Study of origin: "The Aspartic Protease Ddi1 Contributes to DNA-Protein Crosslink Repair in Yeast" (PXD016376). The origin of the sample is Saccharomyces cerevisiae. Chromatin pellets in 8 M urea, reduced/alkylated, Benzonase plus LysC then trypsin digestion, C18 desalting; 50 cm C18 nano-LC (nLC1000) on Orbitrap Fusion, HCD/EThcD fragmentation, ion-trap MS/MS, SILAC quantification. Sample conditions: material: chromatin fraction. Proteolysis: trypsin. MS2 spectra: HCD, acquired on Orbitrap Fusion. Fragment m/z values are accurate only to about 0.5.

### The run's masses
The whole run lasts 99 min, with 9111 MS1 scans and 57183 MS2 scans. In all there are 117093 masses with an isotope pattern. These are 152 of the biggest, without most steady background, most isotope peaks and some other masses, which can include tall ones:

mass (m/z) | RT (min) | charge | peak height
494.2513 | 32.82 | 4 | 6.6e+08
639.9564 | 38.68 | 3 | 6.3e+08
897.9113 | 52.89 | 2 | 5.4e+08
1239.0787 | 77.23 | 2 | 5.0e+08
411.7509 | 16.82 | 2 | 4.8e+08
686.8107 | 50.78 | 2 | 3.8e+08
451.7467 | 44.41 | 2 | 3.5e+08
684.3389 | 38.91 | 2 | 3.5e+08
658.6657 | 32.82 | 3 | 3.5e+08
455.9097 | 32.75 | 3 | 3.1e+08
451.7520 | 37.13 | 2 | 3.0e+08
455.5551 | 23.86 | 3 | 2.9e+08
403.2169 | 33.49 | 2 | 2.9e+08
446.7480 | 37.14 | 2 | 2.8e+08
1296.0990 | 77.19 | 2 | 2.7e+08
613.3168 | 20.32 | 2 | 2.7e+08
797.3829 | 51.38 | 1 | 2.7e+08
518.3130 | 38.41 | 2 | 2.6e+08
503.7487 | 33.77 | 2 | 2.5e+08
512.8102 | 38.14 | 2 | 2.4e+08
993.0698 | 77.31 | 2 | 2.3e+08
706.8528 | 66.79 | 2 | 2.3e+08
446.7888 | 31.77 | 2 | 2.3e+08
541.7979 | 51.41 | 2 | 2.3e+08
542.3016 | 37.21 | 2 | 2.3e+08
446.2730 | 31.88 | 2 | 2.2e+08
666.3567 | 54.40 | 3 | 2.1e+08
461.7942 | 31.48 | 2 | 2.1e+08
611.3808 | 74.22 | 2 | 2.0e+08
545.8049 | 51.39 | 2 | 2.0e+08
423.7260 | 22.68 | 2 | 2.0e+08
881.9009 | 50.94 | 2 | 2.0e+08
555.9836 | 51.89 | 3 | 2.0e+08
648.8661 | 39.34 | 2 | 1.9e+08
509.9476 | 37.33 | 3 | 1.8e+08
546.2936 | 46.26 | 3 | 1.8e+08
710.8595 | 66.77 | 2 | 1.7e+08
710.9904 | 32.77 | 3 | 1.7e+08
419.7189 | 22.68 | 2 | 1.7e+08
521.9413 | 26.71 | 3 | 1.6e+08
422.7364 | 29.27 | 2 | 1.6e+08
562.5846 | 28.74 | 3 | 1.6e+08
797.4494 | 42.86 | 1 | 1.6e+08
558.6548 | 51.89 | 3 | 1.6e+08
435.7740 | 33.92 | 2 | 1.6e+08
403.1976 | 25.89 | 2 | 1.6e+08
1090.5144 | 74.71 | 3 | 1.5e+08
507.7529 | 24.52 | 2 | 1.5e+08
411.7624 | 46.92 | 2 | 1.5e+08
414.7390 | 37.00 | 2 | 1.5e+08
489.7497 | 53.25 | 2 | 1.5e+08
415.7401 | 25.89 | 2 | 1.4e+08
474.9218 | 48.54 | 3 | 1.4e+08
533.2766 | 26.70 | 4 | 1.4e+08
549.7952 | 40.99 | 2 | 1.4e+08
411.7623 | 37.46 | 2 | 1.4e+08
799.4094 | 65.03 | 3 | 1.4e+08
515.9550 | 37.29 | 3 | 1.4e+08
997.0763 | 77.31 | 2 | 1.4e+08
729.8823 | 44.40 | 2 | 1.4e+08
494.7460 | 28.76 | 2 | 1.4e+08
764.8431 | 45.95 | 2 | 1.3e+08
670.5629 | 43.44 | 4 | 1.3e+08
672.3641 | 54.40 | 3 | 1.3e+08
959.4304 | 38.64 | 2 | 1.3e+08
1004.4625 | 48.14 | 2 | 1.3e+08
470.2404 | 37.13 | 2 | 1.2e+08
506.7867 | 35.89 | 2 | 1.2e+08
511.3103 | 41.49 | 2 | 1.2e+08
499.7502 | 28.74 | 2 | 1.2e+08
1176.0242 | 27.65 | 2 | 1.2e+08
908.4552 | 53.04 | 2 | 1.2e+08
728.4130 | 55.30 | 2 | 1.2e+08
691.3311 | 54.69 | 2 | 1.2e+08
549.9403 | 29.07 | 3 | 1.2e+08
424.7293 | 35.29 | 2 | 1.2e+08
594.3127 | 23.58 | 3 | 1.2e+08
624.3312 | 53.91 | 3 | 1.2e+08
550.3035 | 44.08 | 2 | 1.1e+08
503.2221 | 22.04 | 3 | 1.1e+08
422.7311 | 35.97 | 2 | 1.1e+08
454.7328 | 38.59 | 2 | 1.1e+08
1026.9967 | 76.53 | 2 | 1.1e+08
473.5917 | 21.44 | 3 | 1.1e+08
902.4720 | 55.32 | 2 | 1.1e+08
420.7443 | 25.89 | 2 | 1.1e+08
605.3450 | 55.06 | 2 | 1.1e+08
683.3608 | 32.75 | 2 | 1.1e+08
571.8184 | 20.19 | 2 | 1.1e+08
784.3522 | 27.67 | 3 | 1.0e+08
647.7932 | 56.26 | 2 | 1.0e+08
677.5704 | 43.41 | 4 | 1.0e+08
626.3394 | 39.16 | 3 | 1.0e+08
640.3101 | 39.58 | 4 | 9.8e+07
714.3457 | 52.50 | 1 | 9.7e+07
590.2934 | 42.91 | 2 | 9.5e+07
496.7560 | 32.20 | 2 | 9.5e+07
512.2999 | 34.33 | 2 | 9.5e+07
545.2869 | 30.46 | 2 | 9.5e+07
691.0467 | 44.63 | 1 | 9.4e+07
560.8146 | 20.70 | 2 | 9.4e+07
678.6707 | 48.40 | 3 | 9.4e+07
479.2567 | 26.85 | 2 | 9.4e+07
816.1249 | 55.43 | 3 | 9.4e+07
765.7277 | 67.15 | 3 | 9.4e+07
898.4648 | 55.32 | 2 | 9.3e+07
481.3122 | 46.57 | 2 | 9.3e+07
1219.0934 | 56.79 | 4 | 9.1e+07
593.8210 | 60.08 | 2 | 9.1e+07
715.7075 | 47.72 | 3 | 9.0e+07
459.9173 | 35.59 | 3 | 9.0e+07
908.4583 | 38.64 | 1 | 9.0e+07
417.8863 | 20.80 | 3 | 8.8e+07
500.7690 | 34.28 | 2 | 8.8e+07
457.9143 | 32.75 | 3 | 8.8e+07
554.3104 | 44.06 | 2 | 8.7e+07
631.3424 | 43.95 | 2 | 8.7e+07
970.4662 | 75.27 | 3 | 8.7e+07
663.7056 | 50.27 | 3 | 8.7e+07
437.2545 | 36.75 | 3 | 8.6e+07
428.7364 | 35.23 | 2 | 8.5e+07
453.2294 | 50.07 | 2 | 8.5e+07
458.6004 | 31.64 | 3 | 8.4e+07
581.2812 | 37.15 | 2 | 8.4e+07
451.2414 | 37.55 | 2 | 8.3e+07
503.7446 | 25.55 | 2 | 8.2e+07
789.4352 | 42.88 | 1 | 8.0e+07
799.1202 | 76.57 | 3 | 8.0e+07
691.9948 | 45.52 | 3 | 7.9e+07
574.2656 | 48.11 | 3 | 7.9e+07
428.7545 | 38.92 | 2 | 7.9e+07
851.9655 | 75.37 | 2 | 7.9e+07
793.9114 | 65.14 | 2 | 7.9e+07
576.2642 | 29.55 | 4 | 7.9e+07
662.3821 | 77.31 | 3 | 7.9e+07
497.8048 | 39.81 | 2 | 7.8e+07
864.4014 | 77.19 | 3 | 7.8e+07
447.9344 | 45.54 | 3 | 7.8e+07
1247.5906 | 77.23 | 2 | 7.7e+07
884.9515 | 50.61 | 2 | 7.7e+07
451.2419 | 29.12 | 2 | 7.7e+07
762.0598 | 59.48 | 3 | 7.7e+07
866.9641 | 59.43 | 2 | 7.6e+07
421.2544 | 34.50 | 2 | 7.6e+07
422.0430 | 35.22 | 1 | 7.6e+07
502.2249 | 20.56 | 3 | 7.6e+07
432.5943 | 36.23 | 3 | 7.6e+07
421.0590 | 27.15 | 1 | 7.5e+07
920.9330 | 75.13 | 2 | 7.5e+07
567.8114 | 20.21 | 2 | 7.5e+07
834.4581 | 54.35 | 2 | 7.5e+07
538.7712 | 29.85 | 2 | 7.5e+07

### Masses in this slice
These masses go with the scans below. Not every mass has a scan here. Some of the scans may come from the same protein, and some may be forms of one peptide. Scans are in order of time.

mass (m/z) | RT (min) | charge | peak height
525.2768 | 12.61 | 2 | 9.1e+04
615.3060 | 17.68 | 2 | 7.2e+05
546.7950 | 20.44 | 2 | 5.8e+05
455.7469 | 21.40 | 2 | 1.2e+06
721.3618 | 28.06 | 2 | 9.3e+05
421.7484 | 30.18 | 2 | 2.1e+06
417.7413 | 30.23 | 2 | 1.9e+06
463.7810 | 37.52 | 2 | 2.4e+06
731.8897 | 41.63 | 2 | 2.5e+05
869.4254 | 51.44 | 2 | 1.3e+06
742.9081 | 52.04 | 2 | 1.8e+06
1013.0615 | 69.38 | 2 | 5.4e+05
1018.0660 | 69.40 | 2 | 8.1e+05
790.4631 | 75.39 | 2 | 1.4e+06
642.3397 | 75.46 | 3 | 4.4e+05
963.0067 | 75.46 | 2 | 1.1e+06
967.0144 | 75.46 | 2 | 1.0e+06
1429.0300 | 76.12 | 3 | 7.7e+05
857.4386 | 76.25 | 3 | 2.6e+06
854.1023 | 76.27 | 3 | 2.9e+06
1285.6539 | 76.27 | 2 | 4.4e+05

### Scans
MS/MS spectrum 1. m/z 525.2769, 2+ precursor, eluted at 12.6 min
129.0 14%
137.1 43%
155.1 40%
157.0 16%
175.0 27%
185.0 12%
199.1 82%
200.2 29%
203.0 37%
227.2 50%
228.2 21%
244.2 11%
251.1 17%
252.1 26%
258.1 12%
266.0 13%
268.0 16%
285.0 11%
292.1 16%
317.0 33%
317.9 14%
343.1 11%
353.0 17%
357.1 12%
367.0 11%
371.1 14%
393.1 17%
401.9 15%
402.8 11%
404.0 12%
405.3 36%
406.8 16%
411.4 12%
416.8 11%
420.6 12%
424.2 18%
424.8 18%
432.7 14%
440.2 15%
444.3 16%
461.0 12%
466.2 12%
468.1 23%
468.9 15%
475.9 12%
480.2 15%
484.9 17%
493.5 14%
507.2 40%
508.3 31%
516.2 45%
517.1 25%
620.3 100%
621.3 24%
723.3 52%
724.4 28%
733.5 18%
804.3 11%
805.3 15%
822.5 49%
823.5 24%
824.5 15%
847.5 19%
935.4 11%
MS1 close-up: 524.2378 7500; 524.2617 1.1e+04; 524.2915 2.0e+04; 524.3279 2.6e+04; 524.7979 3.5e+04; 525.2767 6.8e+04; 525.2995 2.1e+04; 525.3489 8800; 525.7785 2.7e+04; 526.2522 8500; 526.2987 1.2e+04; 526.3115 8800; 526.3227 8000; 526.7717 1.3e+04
Top candidate: SDNLSQHIK[Label:13C(6)15N(2)]
Confidence in the match: 0.50
Alternative assignments: SDNLSQHLK[Label:13C(6)15N(2)] (prob. 0.50)
These differ only by I and L, which have the same mass.
Marked peaks for the first candidate:
137.1	y1-H2O
155.1	y1
175.0	a2
185.0	b2-H2O
203.0	b2
251.1	y2-NH3
268.0	y2
317.0	b3
405.3	y3
424.2	y7++
516.2	parent-H2O++
620.3	y5
621.3	y5 isotope
733.5	y6
847.5	y7

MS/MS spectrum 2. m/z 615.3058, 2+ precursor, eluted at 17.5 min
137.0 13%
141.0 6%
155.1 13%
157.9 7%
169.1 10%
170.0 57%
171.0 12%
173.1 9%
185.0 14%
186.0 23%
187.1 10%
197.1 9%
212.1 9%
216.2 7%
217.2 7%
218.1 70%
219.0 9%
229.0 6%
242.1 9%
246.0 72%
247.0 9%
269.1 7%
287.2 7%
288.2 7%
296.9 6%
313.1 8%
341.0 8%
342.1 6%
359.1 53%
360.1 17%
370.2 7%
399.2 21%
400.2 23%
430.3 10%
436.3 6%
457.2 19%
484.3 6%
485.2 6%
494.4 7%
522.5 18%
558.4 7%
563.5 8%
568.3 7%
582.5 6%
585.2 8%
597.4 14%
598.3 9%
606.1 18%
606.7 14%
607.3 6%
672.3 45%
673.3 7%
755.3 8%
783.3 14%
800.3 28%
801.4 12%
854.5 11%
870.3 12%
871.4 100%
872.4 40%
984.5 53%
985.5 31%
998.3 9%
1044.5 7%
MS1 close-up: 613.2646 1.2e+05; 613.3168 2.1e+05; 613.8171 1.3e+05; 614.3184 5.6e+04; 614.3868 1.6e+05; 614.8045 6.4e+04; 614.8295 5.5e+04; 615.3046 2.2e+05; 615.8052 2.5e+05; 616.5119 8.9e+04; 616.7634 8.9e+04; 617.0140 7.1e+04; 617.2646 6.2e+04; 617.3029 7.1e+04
Top candidate: NMIAQSQSGTGK[Label:13C(6)15N(2)]
Confidence in the match: 0.99
Marked peaks:
137.0	y1-H2O
155.1	y1
212.1	y2
218.1	a2
229.0	b2-NH3
246.0	b2
313.1	y3
341.0	b3-H2O
359.1	b3
360.1	b3 isotope
370.2	y4
430.3	b4
436.3	y9++
457.2	y5
568.3	y6-NH3
585.2	y6
606.1	parent-H2O++
672.3	y7
673.3	y7 isotope
755.3	b7-H2O
783.3	y8-NH3
800.3	y8
801.4	y8 isotope
871.4	y9
872.4	y9 isotope
984.5	y10
985.5	y10 isotope

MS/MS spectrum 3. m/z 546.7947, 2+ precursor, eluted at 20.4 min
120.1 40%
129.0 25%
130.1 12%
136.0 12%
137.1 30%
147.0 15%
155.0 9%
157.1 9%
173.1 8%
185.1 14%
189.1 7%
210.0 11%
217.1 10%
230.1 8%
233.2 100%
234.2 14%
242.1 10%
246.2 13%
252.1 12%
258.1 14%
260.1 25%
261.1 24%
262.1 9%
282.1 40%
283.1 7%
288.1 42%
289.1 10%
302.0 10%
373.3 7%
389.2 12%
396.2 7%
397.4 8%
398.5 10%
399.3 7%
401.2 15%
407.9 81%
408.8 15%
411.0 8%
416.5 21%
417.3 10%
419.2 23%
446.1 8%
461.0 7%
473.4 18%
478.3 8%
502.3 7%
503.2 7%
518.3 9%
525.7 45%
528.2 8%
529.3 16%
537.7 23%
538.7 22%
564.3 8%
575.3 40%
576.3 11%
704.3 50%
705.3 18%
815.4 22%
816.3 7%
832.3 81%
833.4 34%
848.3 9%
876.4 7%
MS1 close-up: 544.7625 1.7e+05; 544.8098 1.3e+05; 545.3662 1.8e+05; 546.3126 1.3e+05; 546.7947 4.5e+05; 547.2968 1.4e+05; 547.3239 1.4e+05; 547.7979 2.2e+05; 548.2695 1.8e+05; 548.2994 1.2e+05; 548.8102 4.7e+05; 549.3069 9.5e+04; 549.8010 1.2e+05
Top candidate: FIQEGVHPR[Label:13C(6)15N(4)]
Confidence in the match: 0.99
Marked peaks:
185.1	y1
233.2	a2
261.1	b2
282.1	y2
288.1	y5++
389.2	b3
401.2	y3-H2O
419.2	y3
473.4	y8++
518.3	y4 or b4
537.7	parent-H2O++
575.3	y5
576.3	y5 isotope
704.3	y6
705.3	y6 isotope
815.4	y7-NH3
816.3	y7-NH3 isotope
832.3	y7
833.4	y7 isotope

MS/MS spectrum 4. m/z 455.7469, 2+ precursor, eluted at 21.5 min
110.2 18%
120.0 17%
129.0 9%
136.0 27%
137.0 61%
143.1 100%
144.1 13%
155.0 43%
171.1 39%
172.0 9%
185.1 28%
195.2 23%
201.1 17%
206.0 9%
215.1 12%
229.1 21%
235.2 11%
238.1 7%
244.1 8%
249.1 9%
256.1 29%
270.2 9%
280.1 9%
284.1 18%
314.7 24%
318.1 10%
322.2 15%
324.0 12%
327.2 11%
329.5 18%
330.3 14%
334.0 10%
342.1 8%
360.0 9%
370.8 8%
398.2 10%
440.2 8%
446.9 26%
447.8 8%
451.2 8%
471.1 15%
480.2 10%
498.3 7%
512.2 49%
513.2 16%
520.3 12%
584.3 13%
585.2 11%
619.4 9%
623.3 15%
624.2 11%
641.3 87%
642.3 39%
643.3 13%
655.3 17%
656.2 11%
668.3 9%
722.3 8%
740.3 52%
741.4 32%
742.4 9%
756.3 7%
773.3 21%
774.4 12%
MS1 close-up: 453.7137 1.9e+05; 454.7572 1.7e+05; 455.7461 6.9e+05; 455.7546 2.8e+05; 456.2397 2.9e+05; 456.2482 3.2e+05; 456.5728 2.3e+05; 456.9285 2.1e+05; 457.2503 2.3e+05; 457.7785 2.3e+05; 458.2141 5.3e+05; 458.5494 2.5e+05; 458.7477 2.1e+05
Top candidate: HGFELATK[Label:13C(6)15N(2)]
Confidence in the match: 0.99
Marked peaks:
120.0	imm(F)
137.0	y1-H2O
155.0	y1
195.2	b2
238.1	y2-H2O
256.1	y2
324.0	b3-H2O
327.2	y3
342.1	b3
440.2	y4
446.9	parent-H2O++
471.1	b4
584.3	b5
655.3	b6
773.3	y7
774.4	y7 isotope

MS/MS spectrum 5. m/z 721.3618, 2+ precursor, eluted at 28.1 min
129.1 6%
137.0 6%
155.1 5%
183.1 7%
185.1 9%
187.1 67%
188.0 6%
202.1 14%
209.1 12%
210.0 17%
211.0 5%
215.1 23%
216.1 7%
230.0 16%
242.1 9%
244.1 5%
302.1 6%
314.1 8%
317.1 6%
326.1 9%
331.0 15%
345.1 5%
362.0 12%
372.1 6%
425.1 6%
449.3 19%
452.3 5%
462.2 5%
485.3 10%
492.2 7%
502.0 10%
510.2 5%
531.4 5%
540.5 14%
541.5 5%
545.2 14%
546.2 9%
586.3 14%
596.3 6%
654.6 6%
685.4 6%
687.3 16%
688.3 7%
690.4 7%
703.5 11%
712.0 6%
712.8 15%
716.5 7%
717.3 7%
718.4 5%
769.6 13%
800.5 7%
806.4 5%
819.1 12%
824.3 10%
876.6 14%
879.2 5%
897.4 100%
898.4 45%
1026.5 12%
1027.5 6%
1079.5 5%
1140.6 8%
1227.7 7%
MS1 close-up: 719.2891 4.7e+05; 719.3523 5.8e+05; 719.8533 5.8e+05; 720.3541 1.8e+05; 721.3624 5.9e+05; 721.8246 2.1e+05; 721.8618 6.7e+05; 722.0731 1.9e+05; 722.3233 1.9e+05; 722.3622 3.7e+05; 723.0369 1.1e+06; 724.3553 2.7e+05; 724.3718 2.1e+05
Top candidate: TISNEPLTTGNER[Label:13C(6)15N(4)]
Confidence in the match: 0.99
Marked peaks:
185.1	y1
187.1	a2
215.1	b2
302.1	b3
314.1	y2
449.3	y8++
485.3	y4
545.2	b5
586.3	y5
687.3	y6
688.3	y6 isotope
800.5	y7
897.4	y8
898.4	y8 isotope
1026.5	y9
1027.5	y9 isotope
1140.6	y10
1227.7	y11

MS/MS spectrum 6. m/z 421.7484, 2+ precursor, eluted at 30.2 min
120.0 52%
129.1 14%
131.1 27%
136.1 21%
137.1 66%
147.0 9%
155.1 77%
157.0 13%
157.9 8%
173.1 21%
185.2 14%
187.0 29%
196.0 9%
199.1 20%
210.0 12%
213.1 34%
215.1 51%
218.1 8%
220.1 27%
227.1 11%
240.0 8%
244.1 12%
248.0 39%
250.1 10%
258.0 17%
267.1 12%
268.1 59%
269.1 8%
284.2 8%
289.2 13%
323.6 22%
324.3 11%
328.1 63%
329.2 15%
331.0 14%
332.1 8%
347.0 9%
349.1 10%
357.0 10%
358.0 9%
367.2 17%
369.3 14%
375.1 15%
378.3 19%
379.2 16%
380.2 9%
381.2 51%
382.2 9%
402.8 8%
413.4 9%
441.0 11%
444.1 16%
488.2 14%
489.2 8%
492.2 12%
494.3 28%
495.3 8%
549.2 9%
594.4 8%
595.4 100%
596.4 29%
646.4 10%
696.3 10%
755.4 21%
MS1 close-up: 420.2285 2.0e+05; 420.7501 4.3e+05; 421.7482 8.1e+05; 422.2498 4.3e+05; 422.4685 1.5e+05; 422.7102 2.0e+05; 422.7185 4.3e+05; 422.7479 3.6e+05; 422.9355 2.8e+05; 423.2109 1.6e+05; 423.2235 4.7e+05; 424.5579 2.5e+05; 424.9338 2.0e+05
Top candidate: SC[Carbamidomethyl]TILIK[Label:13C(6)15N(2)]
Confidence in the match: 0.99
Marked peaks:
137.1	y1-H2O
155.1	y1
220.1	a2
248.0	b2
268.1	y2
331.0	b3-H2O
349.1	b3
378.3	y6++
381.2	y3
382.2	y3 isotope
444.1	b4-H2O
494.3	y4
495.3	y4 isotope
595.4	y5
596.4	y5 isotope
755.4	y6

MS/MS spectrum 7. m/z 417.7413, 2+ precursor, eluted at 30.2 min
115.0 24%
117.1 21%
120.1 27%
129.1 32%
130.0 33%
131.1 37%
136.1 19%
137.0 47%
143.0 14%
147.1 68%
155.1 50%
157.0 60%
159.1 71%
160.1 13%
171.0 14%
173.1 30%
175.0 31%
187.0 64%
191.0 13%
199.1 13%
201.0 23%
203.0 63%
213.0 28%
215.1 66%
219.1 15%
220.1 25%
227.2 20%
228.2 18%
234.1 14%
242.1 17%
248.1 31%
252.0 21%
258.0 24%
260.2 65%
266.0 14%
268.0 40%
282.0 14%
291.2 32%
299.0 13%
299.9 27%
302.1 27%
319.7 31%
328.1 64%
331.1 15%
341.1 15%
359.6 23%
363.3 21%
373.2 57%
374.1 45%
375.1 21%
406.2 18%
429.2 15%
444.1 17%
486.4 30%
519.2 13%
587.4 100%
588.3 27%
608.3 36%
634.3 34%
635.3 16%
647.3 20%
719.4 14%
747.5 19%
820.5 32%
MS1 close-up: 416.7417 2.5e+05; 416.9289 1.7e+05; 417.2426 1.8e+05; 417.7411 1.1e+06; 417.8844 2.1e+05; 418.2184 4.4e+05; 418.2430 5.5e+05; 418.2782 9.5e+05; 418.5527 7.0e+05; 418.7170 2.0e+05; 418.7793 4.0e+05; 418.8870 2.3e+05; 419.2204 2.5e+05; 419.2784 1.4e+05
Compared with scan 6, the neutral mass is about 8.01 Da lighter. Recurring here: that scan's b2. Moved by the same mass: scan 6's y1 to 147.1, y2 to 260.2, y3 to 373.2, y4 to 486.4, y5 to 587.4.
Top candidate: SC[Carbamidomethyl]TILIK
Confidence in the match: 0.99
Marked peaks:
129.1	y1-H2O
147.1	y1
220.1	a2
242.1	y2-H2O
248.1	b2
260.2	y2
331.1	b3-H2O
373.2	y3
444.1	b4-H2O
486.4	y4
587.4	y5
588.3	y5 isotope
747.5	y6

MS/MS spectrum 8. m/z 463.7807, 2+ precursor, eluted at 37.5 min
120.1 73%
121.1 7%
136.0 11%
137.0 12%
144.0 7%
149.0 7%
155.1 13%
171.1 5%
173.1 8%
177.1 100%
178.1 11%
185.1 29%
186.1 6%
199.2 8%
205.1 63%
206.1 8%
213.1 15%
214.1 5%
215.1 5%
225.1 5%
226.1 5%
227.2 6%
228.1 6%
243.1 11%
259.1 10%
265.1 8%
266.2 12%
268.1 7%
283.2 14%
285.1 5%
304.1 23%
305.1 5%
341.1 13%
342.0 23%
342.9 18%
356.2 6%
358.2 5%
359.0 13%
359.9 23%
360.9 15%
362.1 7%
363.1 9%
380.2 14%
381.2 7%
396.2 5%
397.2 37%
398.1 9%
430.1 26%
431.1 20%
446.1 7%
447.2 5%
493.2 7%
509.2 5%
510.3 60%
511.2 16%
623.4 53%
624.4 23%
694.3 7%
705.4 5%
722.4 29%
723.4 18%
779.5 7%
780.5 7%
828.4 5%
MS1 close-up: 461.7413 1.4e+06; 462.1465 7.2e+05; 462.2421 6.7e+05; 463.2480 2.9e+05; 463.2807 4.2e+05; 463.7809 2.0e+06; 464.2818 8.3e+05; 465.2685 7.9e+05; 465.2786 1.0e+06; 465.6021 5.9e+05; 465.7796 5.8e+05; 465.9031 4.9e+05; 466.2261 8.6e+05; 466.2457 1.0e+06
Top candidate: GFVIINQK[Label:13C(6)15N(2)]
Confidence in the match: 0.99
Marked peaks:
120.1	imm(F)
137.0	y1-H2O
155.1	y1
177.1	a2
205.1	b2
265.1	y2-H2O
266.2	y2-NH3
283.2	y2
304.1	b3
380.2	y3-NH3
397.2	y3
398.1	y3 isotope
493.2	y4-NH3
510.3	y4
511.2	y4 isotope
623.4	y5
624.4	y5 isotope
705.4	y6-NH3
722.4	y6
723.4	y6 isotope

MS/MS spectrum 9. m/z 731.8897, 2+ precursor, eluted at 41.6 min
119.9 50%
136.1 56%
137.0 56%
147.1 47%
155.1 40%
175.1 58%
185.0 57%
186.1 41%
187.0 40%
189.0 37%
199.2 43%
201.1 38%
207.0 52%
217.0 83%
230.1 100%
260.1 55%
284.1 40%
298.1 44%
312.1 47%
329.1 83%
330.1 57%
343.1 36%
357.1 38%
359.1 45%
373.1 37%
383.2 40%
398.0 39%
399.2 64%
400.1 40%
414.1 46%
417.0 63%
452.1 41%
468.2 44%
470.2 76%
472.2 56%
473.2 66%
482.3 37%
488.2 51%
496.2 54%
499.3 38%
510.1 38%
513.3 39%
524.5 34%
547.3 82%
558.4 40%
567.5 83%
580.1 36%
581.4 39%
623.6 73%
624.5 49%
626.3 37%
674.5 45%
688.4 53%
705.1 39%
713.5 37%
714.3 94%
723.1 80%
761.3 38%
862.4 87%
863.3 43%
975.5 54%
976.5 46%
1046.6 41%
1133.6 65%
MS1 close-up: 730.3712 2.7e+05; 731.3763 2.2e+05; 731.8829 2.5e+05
Top candidate: DTISAITHQLNNK[Label:13C(6)15N(2)]
Confidence in the match: 0.99
Marked peaks:
137.0	y1-H2O
155.1	y1
189.0	a2
217.0	b2
312.1	b3-H2O
383.2	y3
470.2	b5-H2O
488.2	b5
496.2	y4
674.5	y12++
723.1	parent-H2O++
761.3	y6
862.4	y7
863.3	y7 isotope
975.5	y8
1046.6	y9
1133.6	y10

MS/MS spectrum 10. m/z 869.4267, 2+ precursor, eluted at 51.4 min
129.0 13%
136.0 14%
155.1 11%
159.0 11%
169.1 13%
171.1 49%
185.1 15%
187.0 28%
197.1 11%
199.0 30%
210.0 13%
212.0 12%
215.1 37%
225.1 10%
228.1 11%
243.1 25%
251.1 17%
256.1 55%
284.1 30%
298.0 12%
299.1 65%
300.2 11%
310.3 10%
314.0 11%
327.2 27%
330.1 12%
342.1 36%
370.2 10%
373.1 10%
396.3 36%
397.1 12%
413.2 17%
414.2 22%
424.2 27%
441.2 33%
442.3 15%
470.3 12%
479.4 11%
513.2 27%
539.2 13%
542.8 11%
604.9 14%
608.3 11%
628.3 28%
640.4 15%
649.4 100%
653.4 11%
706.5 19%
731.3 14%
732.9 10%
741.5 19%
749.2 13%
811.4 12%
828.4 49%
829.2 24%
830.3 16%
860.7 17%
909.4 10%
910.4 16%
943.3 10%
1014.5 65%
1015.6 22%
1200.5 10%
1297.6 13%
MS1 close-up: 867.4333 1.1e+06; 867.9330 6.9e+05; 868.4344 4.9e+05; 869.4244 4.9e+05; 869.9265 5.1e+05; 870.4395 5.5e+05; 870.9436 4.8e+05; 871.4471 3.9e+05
Top candidate: VVGANPGEWSIDVDNR[Label:13C(6)15N(4)]
Confidence in the match: 0.99
Marked peaks:
159.0	imm(W)
171.1	a2
185.1	y1
199.0	b2
228.1	a3
256.1	b3
299.1	y2
327.2	b4
413.2	a5
414.2	y3
424.2	b5-NH3
441.2	b5
513.2	y4
628.3	y5
649.4	y11++
706.5	y12++
741.5	y6
811.4	y7-NH3
828.4	y7
829.2	y7 isotope
860.7	parent-H2O++
910.4	b9
1014.5	y8
1015.6	y8 isotope
1200.5	y10
1297.6	y11

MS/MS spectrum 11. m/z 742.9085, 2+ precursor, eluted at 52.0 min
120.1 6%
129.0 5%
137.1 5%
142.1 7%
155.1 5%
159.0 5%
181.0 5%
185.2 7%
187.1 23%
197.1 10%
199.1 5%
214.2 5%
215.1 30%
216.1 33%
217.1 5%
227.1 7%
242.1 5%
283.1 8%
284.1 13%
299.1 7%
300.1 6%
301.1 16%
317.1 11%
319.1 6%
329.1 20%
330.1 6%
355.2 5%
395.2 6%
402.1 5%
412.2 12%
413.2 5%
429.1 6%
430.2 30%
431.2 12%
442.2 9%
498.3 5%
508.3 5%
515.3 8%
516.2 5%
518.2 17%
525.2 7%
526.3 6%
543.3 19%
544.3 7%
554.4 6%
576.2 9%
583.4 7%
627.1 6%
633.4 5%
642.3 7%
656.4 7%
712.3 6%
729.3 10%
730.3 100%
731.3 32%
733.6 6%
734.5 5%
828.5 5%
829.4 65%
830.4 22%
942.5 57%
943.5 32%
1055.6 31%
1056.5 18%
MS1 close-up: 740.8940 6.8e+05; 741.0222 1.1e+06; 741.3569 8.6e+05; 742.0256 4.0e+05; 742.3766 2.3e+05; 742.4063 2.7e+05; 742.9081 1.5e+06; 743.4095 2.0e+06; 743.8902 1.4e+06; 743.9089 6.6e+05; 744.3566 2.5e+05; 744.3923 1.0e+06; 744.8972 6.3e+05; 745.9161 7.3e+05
Top candidate: ITSQLIVPDSFEK[Label:13C(6)15N(2)]
Confidence in the match: 0.99
Marked peaks:
120.1	imm(F)
137.1	y1-H2O
155.1	y1
187.1	a2
197.1	b2-H2O
215.1	b2
284.1	y2 or b3-H2O
412.2	b4-H2O
430.2	b4
431.2	y3
515.3	a5
518.2	y4
525.2	b5-H2O
543.3	b5
544.3	b5 isotope
633.4	y5
656.4	b6
712.3	y6-H2O
730.3	y6
731.3	y6 isotope
829.4	y7
830.4	y7 isotope
942.5	y8
943.5	y8 isotope
1055.6	y9
1056.5	y9 isotope

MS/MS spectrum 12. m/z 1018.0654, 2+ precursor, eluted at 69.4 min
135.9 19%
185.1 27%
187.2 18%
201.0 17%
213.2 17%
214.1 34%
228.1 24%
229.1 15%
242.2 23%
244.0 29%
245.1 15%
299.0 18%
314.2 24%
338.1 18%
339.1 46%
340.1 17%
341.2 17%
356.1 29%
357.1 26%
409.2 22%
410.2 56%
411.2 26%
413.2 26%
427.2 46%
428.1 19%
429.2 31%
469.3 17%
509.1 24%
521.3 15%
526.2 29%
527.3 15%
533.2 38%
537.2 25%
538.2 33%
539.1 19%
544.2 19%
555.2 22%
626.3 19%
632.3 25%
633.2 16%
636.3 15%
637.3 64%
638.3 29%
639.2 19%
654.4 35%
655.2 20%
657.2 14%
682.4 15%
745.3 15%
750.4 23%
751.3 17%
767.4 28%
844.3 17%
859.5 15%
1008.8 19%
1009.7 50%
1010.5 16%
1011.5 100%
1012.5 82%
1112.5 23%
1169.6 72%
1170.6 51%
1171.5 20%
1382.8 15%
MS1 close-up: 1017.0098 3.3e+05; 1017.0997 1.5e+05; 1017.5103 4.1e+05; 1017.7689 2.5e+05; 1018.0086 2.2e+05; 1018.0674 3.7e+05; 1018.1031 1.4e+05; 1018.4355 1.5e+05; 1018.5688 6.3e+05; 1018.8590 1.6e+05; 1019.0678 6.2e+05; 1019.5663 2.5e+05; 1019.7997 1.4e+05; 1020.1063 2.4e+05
Top candidate: QINAQVIVGTPGTVLDLMR[Label:13C(6)15N(4)]
Confidence in the match: 0.99
Marked peaks:
185.1	y1
214.1	a2
242.2	b2
299.0	y2-NH3
338.1	b3-H2O
339.1	b3-NH3
356.1	b3
409.2	b4-H2O
410.2	b4-NH3
427.2	b4
429.2	y3
526.2	y4-H2O
537.2	b5-H2O
538.2	b5-NH3
544.2	y4
555.2	b5
626.3	a6
636.3	b6-H2O
637.3	b6-NH3
638.3	b6-NH3 isotope
654.4	b6
657.2	y5
750.4	b7-NH3
767.4	b7
1011.5	y9
1012.5	y9 isotope
1112.5	y10
1169.6	y11
1170.6	y11 isotope

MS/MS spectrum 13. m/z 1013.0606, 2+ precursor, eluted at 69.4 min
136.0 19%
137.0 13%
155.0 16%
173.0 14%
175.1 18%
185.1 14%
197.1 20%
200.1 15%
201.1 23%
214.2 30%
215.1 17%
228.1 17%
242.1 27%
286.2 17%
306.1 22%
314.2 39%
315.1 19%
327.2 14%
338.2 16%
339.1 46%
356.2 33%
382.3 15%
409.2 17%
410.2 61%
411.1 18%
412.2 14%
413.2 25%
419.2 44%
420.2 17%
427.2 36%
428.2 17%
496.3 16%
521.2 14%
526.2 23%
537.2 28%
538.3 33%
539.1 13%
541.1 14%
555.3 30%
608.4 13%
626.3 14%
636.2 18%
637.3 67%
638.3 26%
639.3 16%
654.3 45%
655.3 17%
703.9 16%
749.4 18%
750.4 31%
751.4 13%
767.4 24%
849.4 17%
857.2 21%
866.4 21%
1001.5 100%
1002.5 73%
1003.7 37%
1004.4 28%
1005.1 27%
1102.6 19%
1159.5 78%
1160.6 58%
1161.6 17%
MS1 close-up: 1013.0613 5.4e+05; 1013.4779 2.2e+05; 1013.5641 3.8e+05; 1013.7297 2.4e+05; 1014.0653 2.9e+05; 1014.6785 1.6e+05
Compared with scan 12, the neutral mass is about 10.01 Da lighter. Shared peaks include that scan's b2, b3, b4, b5, b6 and b7. Shifted by that mass: that scan's y1 to 175.1, y3 to 419.2, y9 to 1001.5, y10 to 1102.6, y11 to 1159.5.
Top candidate: QINAQVIVGTPGTVLDLMR
Confidence in the match: 0.99
Marked peaks:
175.1	y1
214.2	a2
242.1	b2
306.1	y2
338.2	b3-H2O
339.1	b3-NH3
356.2	b3
409.2	b4-H2O
410.2	b4-NH3
411.1	b4-NH3 isotope
419.2	y3
420.2	y3 isotope
427.2	b4
537.2	b5-H2O
538.3	b5-NH3
539.1	b5-NH3 isotope
555.3	b5
626.3	a6
637.3	b6-NH3
638.3	b6-NH3 isotope
654.3	b6
655.3	b6 isotope
749.4	b7-H2O
750.4	b7-NH3
751.4	b7-NH3 isotope
767.4	b7
849.4	b8-NH3
866.4	b8
1001.5	y9
1002.5	y9 isotope
1003.7	parent-H2O++
1102.6	y10
1159.5	y11
1160.6	y11 isotope

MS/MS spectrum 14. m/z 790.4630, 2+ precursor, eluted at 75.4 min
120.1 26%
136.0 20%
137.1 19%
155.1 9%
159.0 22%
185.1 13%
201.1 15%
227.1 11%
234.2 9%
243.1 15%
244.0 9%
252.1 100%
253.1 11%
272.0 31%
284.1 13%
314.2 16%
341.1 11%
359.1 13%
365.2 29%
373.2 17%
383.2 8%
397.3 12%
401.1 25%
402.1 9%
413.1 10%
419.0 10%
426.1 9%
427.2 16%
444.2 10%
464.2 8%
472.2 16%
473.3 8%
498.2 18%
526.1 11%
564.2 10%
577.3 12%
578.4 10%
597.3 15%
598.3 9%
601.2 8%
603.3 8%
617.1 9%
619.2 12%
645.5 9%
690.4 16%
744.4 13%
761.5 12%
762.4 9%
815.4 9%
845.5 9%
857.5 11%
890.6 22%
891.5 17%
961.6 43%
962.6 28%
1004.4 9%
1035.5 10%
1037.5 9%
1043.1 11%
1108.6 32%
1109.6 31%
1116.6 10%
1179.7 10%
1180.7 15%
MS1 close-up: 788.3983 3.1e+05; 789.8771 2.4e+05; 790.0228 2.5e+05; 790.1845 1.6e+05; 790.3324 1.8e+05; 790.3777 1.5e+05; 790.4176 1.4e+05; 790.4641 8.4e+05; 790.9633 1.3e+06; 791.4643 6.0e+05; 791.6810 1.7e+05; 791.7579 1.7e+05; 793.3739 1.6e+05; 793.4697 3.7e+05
Top candidate: TGIEAFAEALLVIPK[Label:13C(6)15N(2)]
Confidence in the match: 0.99
Marked peaks:
120.1	imm(F)
155.1	y1
159.0	b2
234.2	y2-H2O
252.1	y2
272.0	b3
365.2	y3
373.2	a4
383.2	b4-H2O
401.1	b4
402.1	b4 isotope
444.2	a5
464.2	y4
472.2	b5
577.3	y5
601.2	b6-H2O
619.2	b6
690.4	y6 or b7
761.5	y7
890.6	y8
961.6	y9
962.6	y9 isotope
1108.6	y10
1116.6	b11
1179.7	y11

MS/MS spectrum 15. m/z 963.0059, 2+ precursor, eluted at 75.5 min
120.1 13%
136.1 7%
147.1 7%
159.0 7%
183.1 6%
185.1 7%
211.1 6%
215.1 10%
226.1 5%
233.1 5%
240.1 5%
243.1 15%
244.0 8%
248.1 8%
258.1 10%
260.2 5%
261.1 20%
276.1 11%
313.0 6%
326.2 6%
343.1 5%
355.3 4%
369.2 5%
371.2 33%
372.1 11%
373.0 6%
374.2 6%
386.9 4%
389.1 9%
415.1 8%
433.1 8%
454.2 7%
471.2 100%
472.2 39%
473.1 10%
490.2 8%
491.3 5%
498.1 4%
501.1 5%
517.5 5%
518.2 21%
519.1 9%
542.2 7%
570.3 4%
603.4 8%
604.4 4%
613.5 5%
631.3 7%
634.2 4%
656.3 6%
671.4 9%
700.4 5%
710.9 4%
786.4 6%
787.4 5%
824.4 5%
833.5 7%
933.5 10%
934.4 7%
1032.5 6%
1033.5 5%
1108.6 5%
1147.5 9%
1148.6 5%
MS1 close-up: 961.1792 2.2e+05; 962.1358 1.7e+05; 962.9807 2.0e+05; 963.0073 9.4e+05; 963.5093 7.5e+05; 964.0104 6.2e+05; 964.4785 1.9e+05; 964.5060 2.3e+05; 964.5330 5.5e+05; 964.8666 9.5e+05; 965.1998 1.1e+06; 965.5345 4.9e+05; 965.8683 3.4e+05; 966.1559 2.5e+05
Top candidate: LEQFIFDVFDTVPLNK
Confidence in the match: 0.99
Marked peaks:
120.1	imm(F)
147.1	y1
215.1	a2
243.1	b2
261.1	y2
343.1	a3
371.2	b3
372.1	b3 isotope
374.2	y3
454.2	y4-NH3
471.2	y4
472.2	y4 isotope
490.2	a4
501.1	b4-NH3
518.2	b4
519.1	b4 isotope
570.3	y5
603.4	a5
631.3	b5
671.4	y6
786.4	y7
933.5	y8
934.4	y8 isotope
1032.5	y9
1147.5	y10
1148.6	y10 isotope

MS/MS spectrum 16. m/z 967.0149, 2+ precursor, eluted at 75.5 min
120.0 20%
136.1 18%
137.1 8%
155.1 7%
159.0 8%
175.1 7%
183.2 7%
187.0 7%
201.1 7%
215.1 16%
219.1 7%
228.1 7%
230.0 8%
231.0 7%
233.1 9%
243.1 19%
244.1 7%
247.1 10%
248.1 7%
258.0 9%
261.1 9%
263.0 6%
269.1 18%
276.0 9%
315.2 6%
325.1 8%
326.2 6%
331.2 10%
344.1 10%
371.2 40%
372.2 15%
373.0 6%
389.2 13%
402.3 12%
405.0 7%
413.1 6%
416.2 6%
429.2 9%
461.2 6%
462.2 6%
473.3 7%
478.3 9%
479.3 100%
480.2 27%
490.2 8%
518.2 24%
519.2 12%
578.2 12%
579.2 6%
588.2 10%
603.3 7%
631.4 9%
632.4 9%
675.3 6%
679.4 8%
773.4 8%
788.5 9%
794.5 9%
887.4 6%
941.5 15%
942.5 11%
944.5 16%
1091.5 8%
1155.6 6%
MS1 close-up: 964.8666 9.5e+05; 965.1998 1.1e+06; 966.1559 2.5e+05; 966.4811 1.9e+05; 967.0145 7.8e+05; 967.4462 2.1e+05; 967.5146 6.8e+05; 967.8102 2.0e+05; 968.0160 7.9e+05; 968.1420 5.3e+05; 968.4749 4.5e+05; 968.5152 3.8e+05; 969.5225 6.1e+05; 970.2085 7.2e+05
Compared with scan 15, this peptide measures about 8.02 Da heavier. The peaks in common include that scan's b2, b3 and b4. Moved by the same mass: that scan's y1 to 155.1, y2 to 269.1, y4 to 479.3, y6 to 679.4, y7 to 794.5.
Top candidate: LEQFIFDVFDTVPLNK[Label:13C(6)15N(2)]
Confidence in the match: 0.99
Marked peaks:
120.0	imm(F)
155.1	y1
215.1	a2
243.1	b2
269.1	y2
371.2	b3
461.2	y4-H2O
479.3	y4
480.2	y4 isotope
490.2	a4
518.2	b4
578.2	y5 or y10++
603.3	a5
679.4	y6
794.5	y7
941.5	y8
942.5	y8 isotope
1155.6	y10

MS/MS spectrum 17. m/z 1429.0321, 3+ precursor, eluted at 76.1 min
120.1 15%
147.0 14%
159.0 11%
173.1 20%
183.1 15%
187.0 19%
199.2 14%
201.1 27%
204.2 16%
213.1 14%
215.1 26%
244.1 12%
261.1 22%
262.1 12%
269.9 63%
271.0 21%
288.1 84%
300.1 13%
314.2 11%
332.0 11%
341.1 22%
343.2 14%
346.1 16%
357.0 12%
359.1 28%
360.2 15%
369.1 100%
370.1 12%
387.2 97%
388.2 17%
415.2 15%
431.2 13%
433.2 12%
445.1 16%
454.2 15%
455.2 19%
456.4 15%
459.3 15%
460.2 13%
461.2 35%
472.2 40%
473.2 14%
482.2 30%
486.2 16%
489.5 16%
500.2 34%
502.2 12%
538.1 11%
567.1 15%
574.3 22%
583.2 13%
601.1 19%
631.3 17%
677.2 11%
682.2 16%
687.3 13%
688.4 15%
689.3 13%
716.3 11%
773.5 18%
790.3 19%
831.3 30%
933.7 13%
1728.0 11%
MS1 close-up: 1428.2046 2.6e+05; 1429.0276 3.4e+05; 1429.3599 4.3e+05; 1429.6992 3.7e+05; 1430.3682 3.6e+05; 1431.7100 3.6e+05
Top candidate: GETVITDDPTFIIDPIDGTTNFVHDFPFSC[Carbamidomethyl]TSLGLTVNK as its M+1 isotope
Confidence in the match: 0.90
Marked peaks:
120.1	imm(F)
147.0	y1
159.0	a2
187.0	b2
244.1	y2-NH3
261.1	y2
288.1	b3
343.2	y3-NH3
360.2	y3
369.1	b4-H2O
370.1	b4-H2O isotope
387.2	b4
388.2	b4 isotope
461.2	y4
472.2	a5
482.2	b5-H2O
500.2	b5
574.3	y5
583.2	b6-H2O
601.1	b6
631.3	y6
716.3	b7
831.3	b8

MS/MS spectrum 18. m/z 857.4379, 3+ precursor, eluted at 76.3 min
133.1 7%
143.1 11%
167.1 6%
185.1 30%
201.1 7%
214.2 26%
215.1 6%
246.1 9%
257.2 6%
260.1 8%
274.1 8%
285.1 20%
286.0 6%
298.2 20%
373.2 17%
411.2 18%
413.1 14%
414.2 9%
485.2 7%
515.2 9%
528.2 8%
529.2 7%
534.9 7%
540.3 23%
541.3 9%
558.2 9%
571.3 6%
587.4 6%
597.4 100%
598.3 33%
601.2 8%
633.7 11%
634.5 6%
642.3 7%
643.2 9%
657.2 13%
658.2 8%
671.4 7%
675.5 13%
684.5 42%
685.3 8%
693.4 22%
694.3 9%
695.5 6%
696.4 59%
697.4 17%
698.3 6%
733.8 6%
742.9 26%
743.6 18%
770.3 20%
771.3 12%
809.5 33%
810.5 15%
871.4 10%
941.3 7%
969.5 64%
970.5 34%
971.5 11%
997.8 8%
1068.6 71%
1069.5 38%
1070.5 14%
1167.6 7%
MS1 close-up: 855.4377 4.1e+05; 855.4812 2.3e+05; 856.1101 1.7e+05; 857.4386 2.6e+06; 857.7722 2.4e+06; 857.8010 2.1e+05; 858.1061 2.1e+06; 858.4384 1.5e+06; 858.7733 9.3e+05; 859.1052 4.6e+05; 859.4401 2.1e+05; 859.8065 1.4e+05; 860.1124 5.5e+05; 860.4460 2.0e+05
Top candidate: AAAAQDEITGDGTTTVVC[Carbamidomethyl]LVGELLR[Label:13C(6)15N(4)]
Confidence in the match: 0.99
Marked peaks:
143.1	b2
167.1	y1-H2O
185.1	y1
214.2	b3
257.2	a4
285.1	b4
298.2	y2
411.2	y3
413.1	b5
485.2	y8++
528.2	b6
534.9	y9++
540.3	y4
541.3	y4 isotope
597.4	y5
598.3	y5 isotope
601.2	b13++
657.2	b7
693.4	b15-H2O++
696.4	y6
697.4	y6 isotope
742.9	b16-H2O++
770.3	b8
771.3	b8 isotope
809.5	y7
810.5	y7 isotope
871.4	b9
969.5	y8
970.5	y8 isotope
1068.6	y9
1069.5	y9 isotope
1167.6	y10

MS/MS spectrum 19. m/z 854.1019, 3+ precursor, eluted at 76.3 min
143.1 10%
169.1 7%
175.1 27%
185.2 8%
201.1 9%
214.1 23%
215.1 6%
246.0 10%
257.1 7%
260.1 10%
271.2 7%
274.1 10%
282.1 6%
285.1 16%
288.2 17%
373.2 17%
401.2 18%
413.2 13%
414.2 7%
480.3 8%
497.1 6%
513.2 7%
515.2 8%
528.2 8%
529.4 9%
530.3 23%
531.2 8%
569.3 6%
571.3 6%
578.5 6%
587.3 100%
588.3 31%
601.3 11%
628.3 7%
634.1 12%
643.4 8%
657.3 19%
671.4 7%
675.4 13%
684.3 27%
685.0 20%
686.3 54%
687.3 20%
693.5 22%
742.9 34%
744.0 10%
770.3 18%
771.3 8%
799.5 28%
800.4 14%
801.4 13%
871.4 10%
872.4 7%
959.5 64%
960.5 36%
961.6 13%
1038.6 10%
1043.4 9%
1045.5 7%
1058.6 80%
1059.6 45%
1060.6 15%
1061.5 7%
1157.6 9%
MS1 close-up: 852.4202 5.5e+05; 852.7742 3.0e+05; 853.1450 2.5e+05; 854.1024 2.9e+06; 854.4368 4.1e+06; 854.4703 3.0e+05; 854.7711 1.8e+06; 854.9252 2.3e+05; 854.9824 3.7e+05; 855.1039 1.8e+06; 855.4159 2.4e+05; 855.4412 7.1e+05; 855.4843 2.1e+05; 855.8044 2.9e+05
Against scan 18, the neutral mass is about 10.01 Da lighter. Shared peaks include scan 18's b3, b4, b5, b6, b7, b8, b9 and b13++. Moved by the same mass: that scan's y1 to 175.1, y2 to 288.2, y3 to 401.2, y4 to 530.3, y5 to 587.3.
Top candidate: AAAAQDEITGDGTTTVVC[Carbamidomethyl]LVGELLR
Confidence in the match: 0.99
Marked peaks:
143.1	b2
175.1	y1
201.1	y3++
214.1	b3
257.1	a4
271.2	y2-NH3
285.1	b4
288.2	y2
401.2	y3
413.2	b5
480.3	y8++
528.2	b6
530.3	y4
531.2	y4 isotope
569.3	y5-H2O
587.3	y5
588.3	y5 isotope
601.3	b13++
657.3	b7
671.4	y12-H2O++
686.3	y6
687.3	y6 isotope
693.5	b15-H2O++
742.9	b16-H2O++
770.3	b8
771.3	b8 isotope
799.5	y7
800.4	y7 isotope
871.4	b9
959.5	y8
960.5	y8 isotope
1043.4	b11
1058.6	y9
1059.6	y9 isotope
1157.6	y10

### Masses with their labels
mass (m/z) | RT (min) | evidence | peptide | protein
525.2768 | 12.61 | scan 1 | SDNLSQHIK[Label:13C(6)15N(2)] (I or L uncertain) | MSN2 (or a close relative)
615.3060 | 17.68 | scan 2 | NMIAQSQSGTGK[Label:13C(6)15N(2)] | DBP5
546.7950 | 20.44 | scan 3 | FIQEGVHPR[Label:13C(6)15N(4)] | CCT6
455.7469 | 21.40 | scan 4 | HGFELATK[Label:13C(6)15N(2)] | QRI1
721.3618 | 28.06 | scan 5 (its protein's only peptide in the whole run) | TISNEPLTTGNER[Label:13C(6)15N(4)] | MRP1 (rests on one peptide)
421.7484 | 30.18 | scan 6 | SC[Carbamidomethyl]TILIK[Label:13C(6)15N(2)] | CCT6
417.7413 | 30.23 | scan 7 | SC[Carbamidomethyl]TILIK | CCT6
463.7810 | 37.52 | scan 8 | GFVIINQK[Label:13C(6)15N(2)] | CCT6
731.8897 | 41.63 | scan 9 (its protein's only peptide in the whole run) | DTISAITHQLNNK[Label:13C(6)15N(2)] | RPC25 (rests on one peptide)
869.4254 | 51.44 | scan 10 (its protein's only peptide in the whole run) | VVGANPGEWSIDVDNR[Label:13C(6)15N(4)] | INM1 (rests on one peptide)
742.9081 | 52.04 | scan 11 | ITSQLIVPDSFEK[Label:13C(6)15N(2)] | DBP5
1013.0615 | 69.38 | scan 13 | QINAQVIVGTPGTVLDLMR | DBP5
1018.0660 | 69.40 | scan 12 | QINAQVIVGTPGTVLDLMR[Label:13C(6)15N(4)] | DBP5
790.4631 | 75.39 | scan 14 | TGIEAFAEALLVIPK[Label:13C(6)15N(2)] | CCT6
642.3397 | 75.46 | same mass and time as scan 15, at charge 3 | LEQFIFDVFDTVPLNK | QRI1
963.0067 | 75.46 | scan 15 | LEQFIFDVFDTVPLNK | QRI1
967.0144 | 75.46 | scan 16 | LEQFIFDVFDTVPLNK[Label:13C(6)15N(2)] | QRI1
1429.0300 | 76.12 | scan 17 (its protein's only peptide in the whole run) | GETVITDDPTFIIDPIDGTTNFVHDFPFSC[Carbamidomethyl]TSLGLTVNK as its M+1 isotope | INM1 (rests on one peptide)
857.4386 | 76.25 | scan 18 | AAAAQDEITGDGTTTVVC[Carbamidomethyl]LVGELLR[Label:13C(6)15N(4)] | CCT6
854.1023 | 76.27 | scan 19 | AAAAQDEITGDGTTTVVC[Carbamidomethyl]LVGELLR | CCT6
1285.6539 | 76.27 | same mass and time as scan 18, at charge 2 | AAAAQDEITGDGTTTVVC[Carbamidomethyl]LVGELLR[Label:13C(6)15N(4)] | CCT6

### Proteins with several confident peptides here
- Scans 2, 11, 12 and 13: 3 peptides of ATP-dependent RNA helicase DBP5 (DBP5, P20449). These scans cover residues 133-144, 191-203 and 206-224 of its 482 residues.
- Scans 3, 6, 7, 8, 14, 18 and 19: 5 peptides of T-complex protein 1 subunit zeta (CCT6, P39079). These scans cover residues 79-103, 108-116, 292-299, 375-381 and 442-456 of its 546 residues.
- Scans 4, 15 and 16: 2 peptides of UDP-N-acetylglucosamine pyrophosphorylase (QRI1, P43123). These scans cover residues 270-277 and 378-393 of its 477 residues.
- Scans 10 and 17: 2 peptides of Inositol monophosphatase 1 (INM1, P38710). These scans cover residues 79-117 and 246-261 of its 295 residues.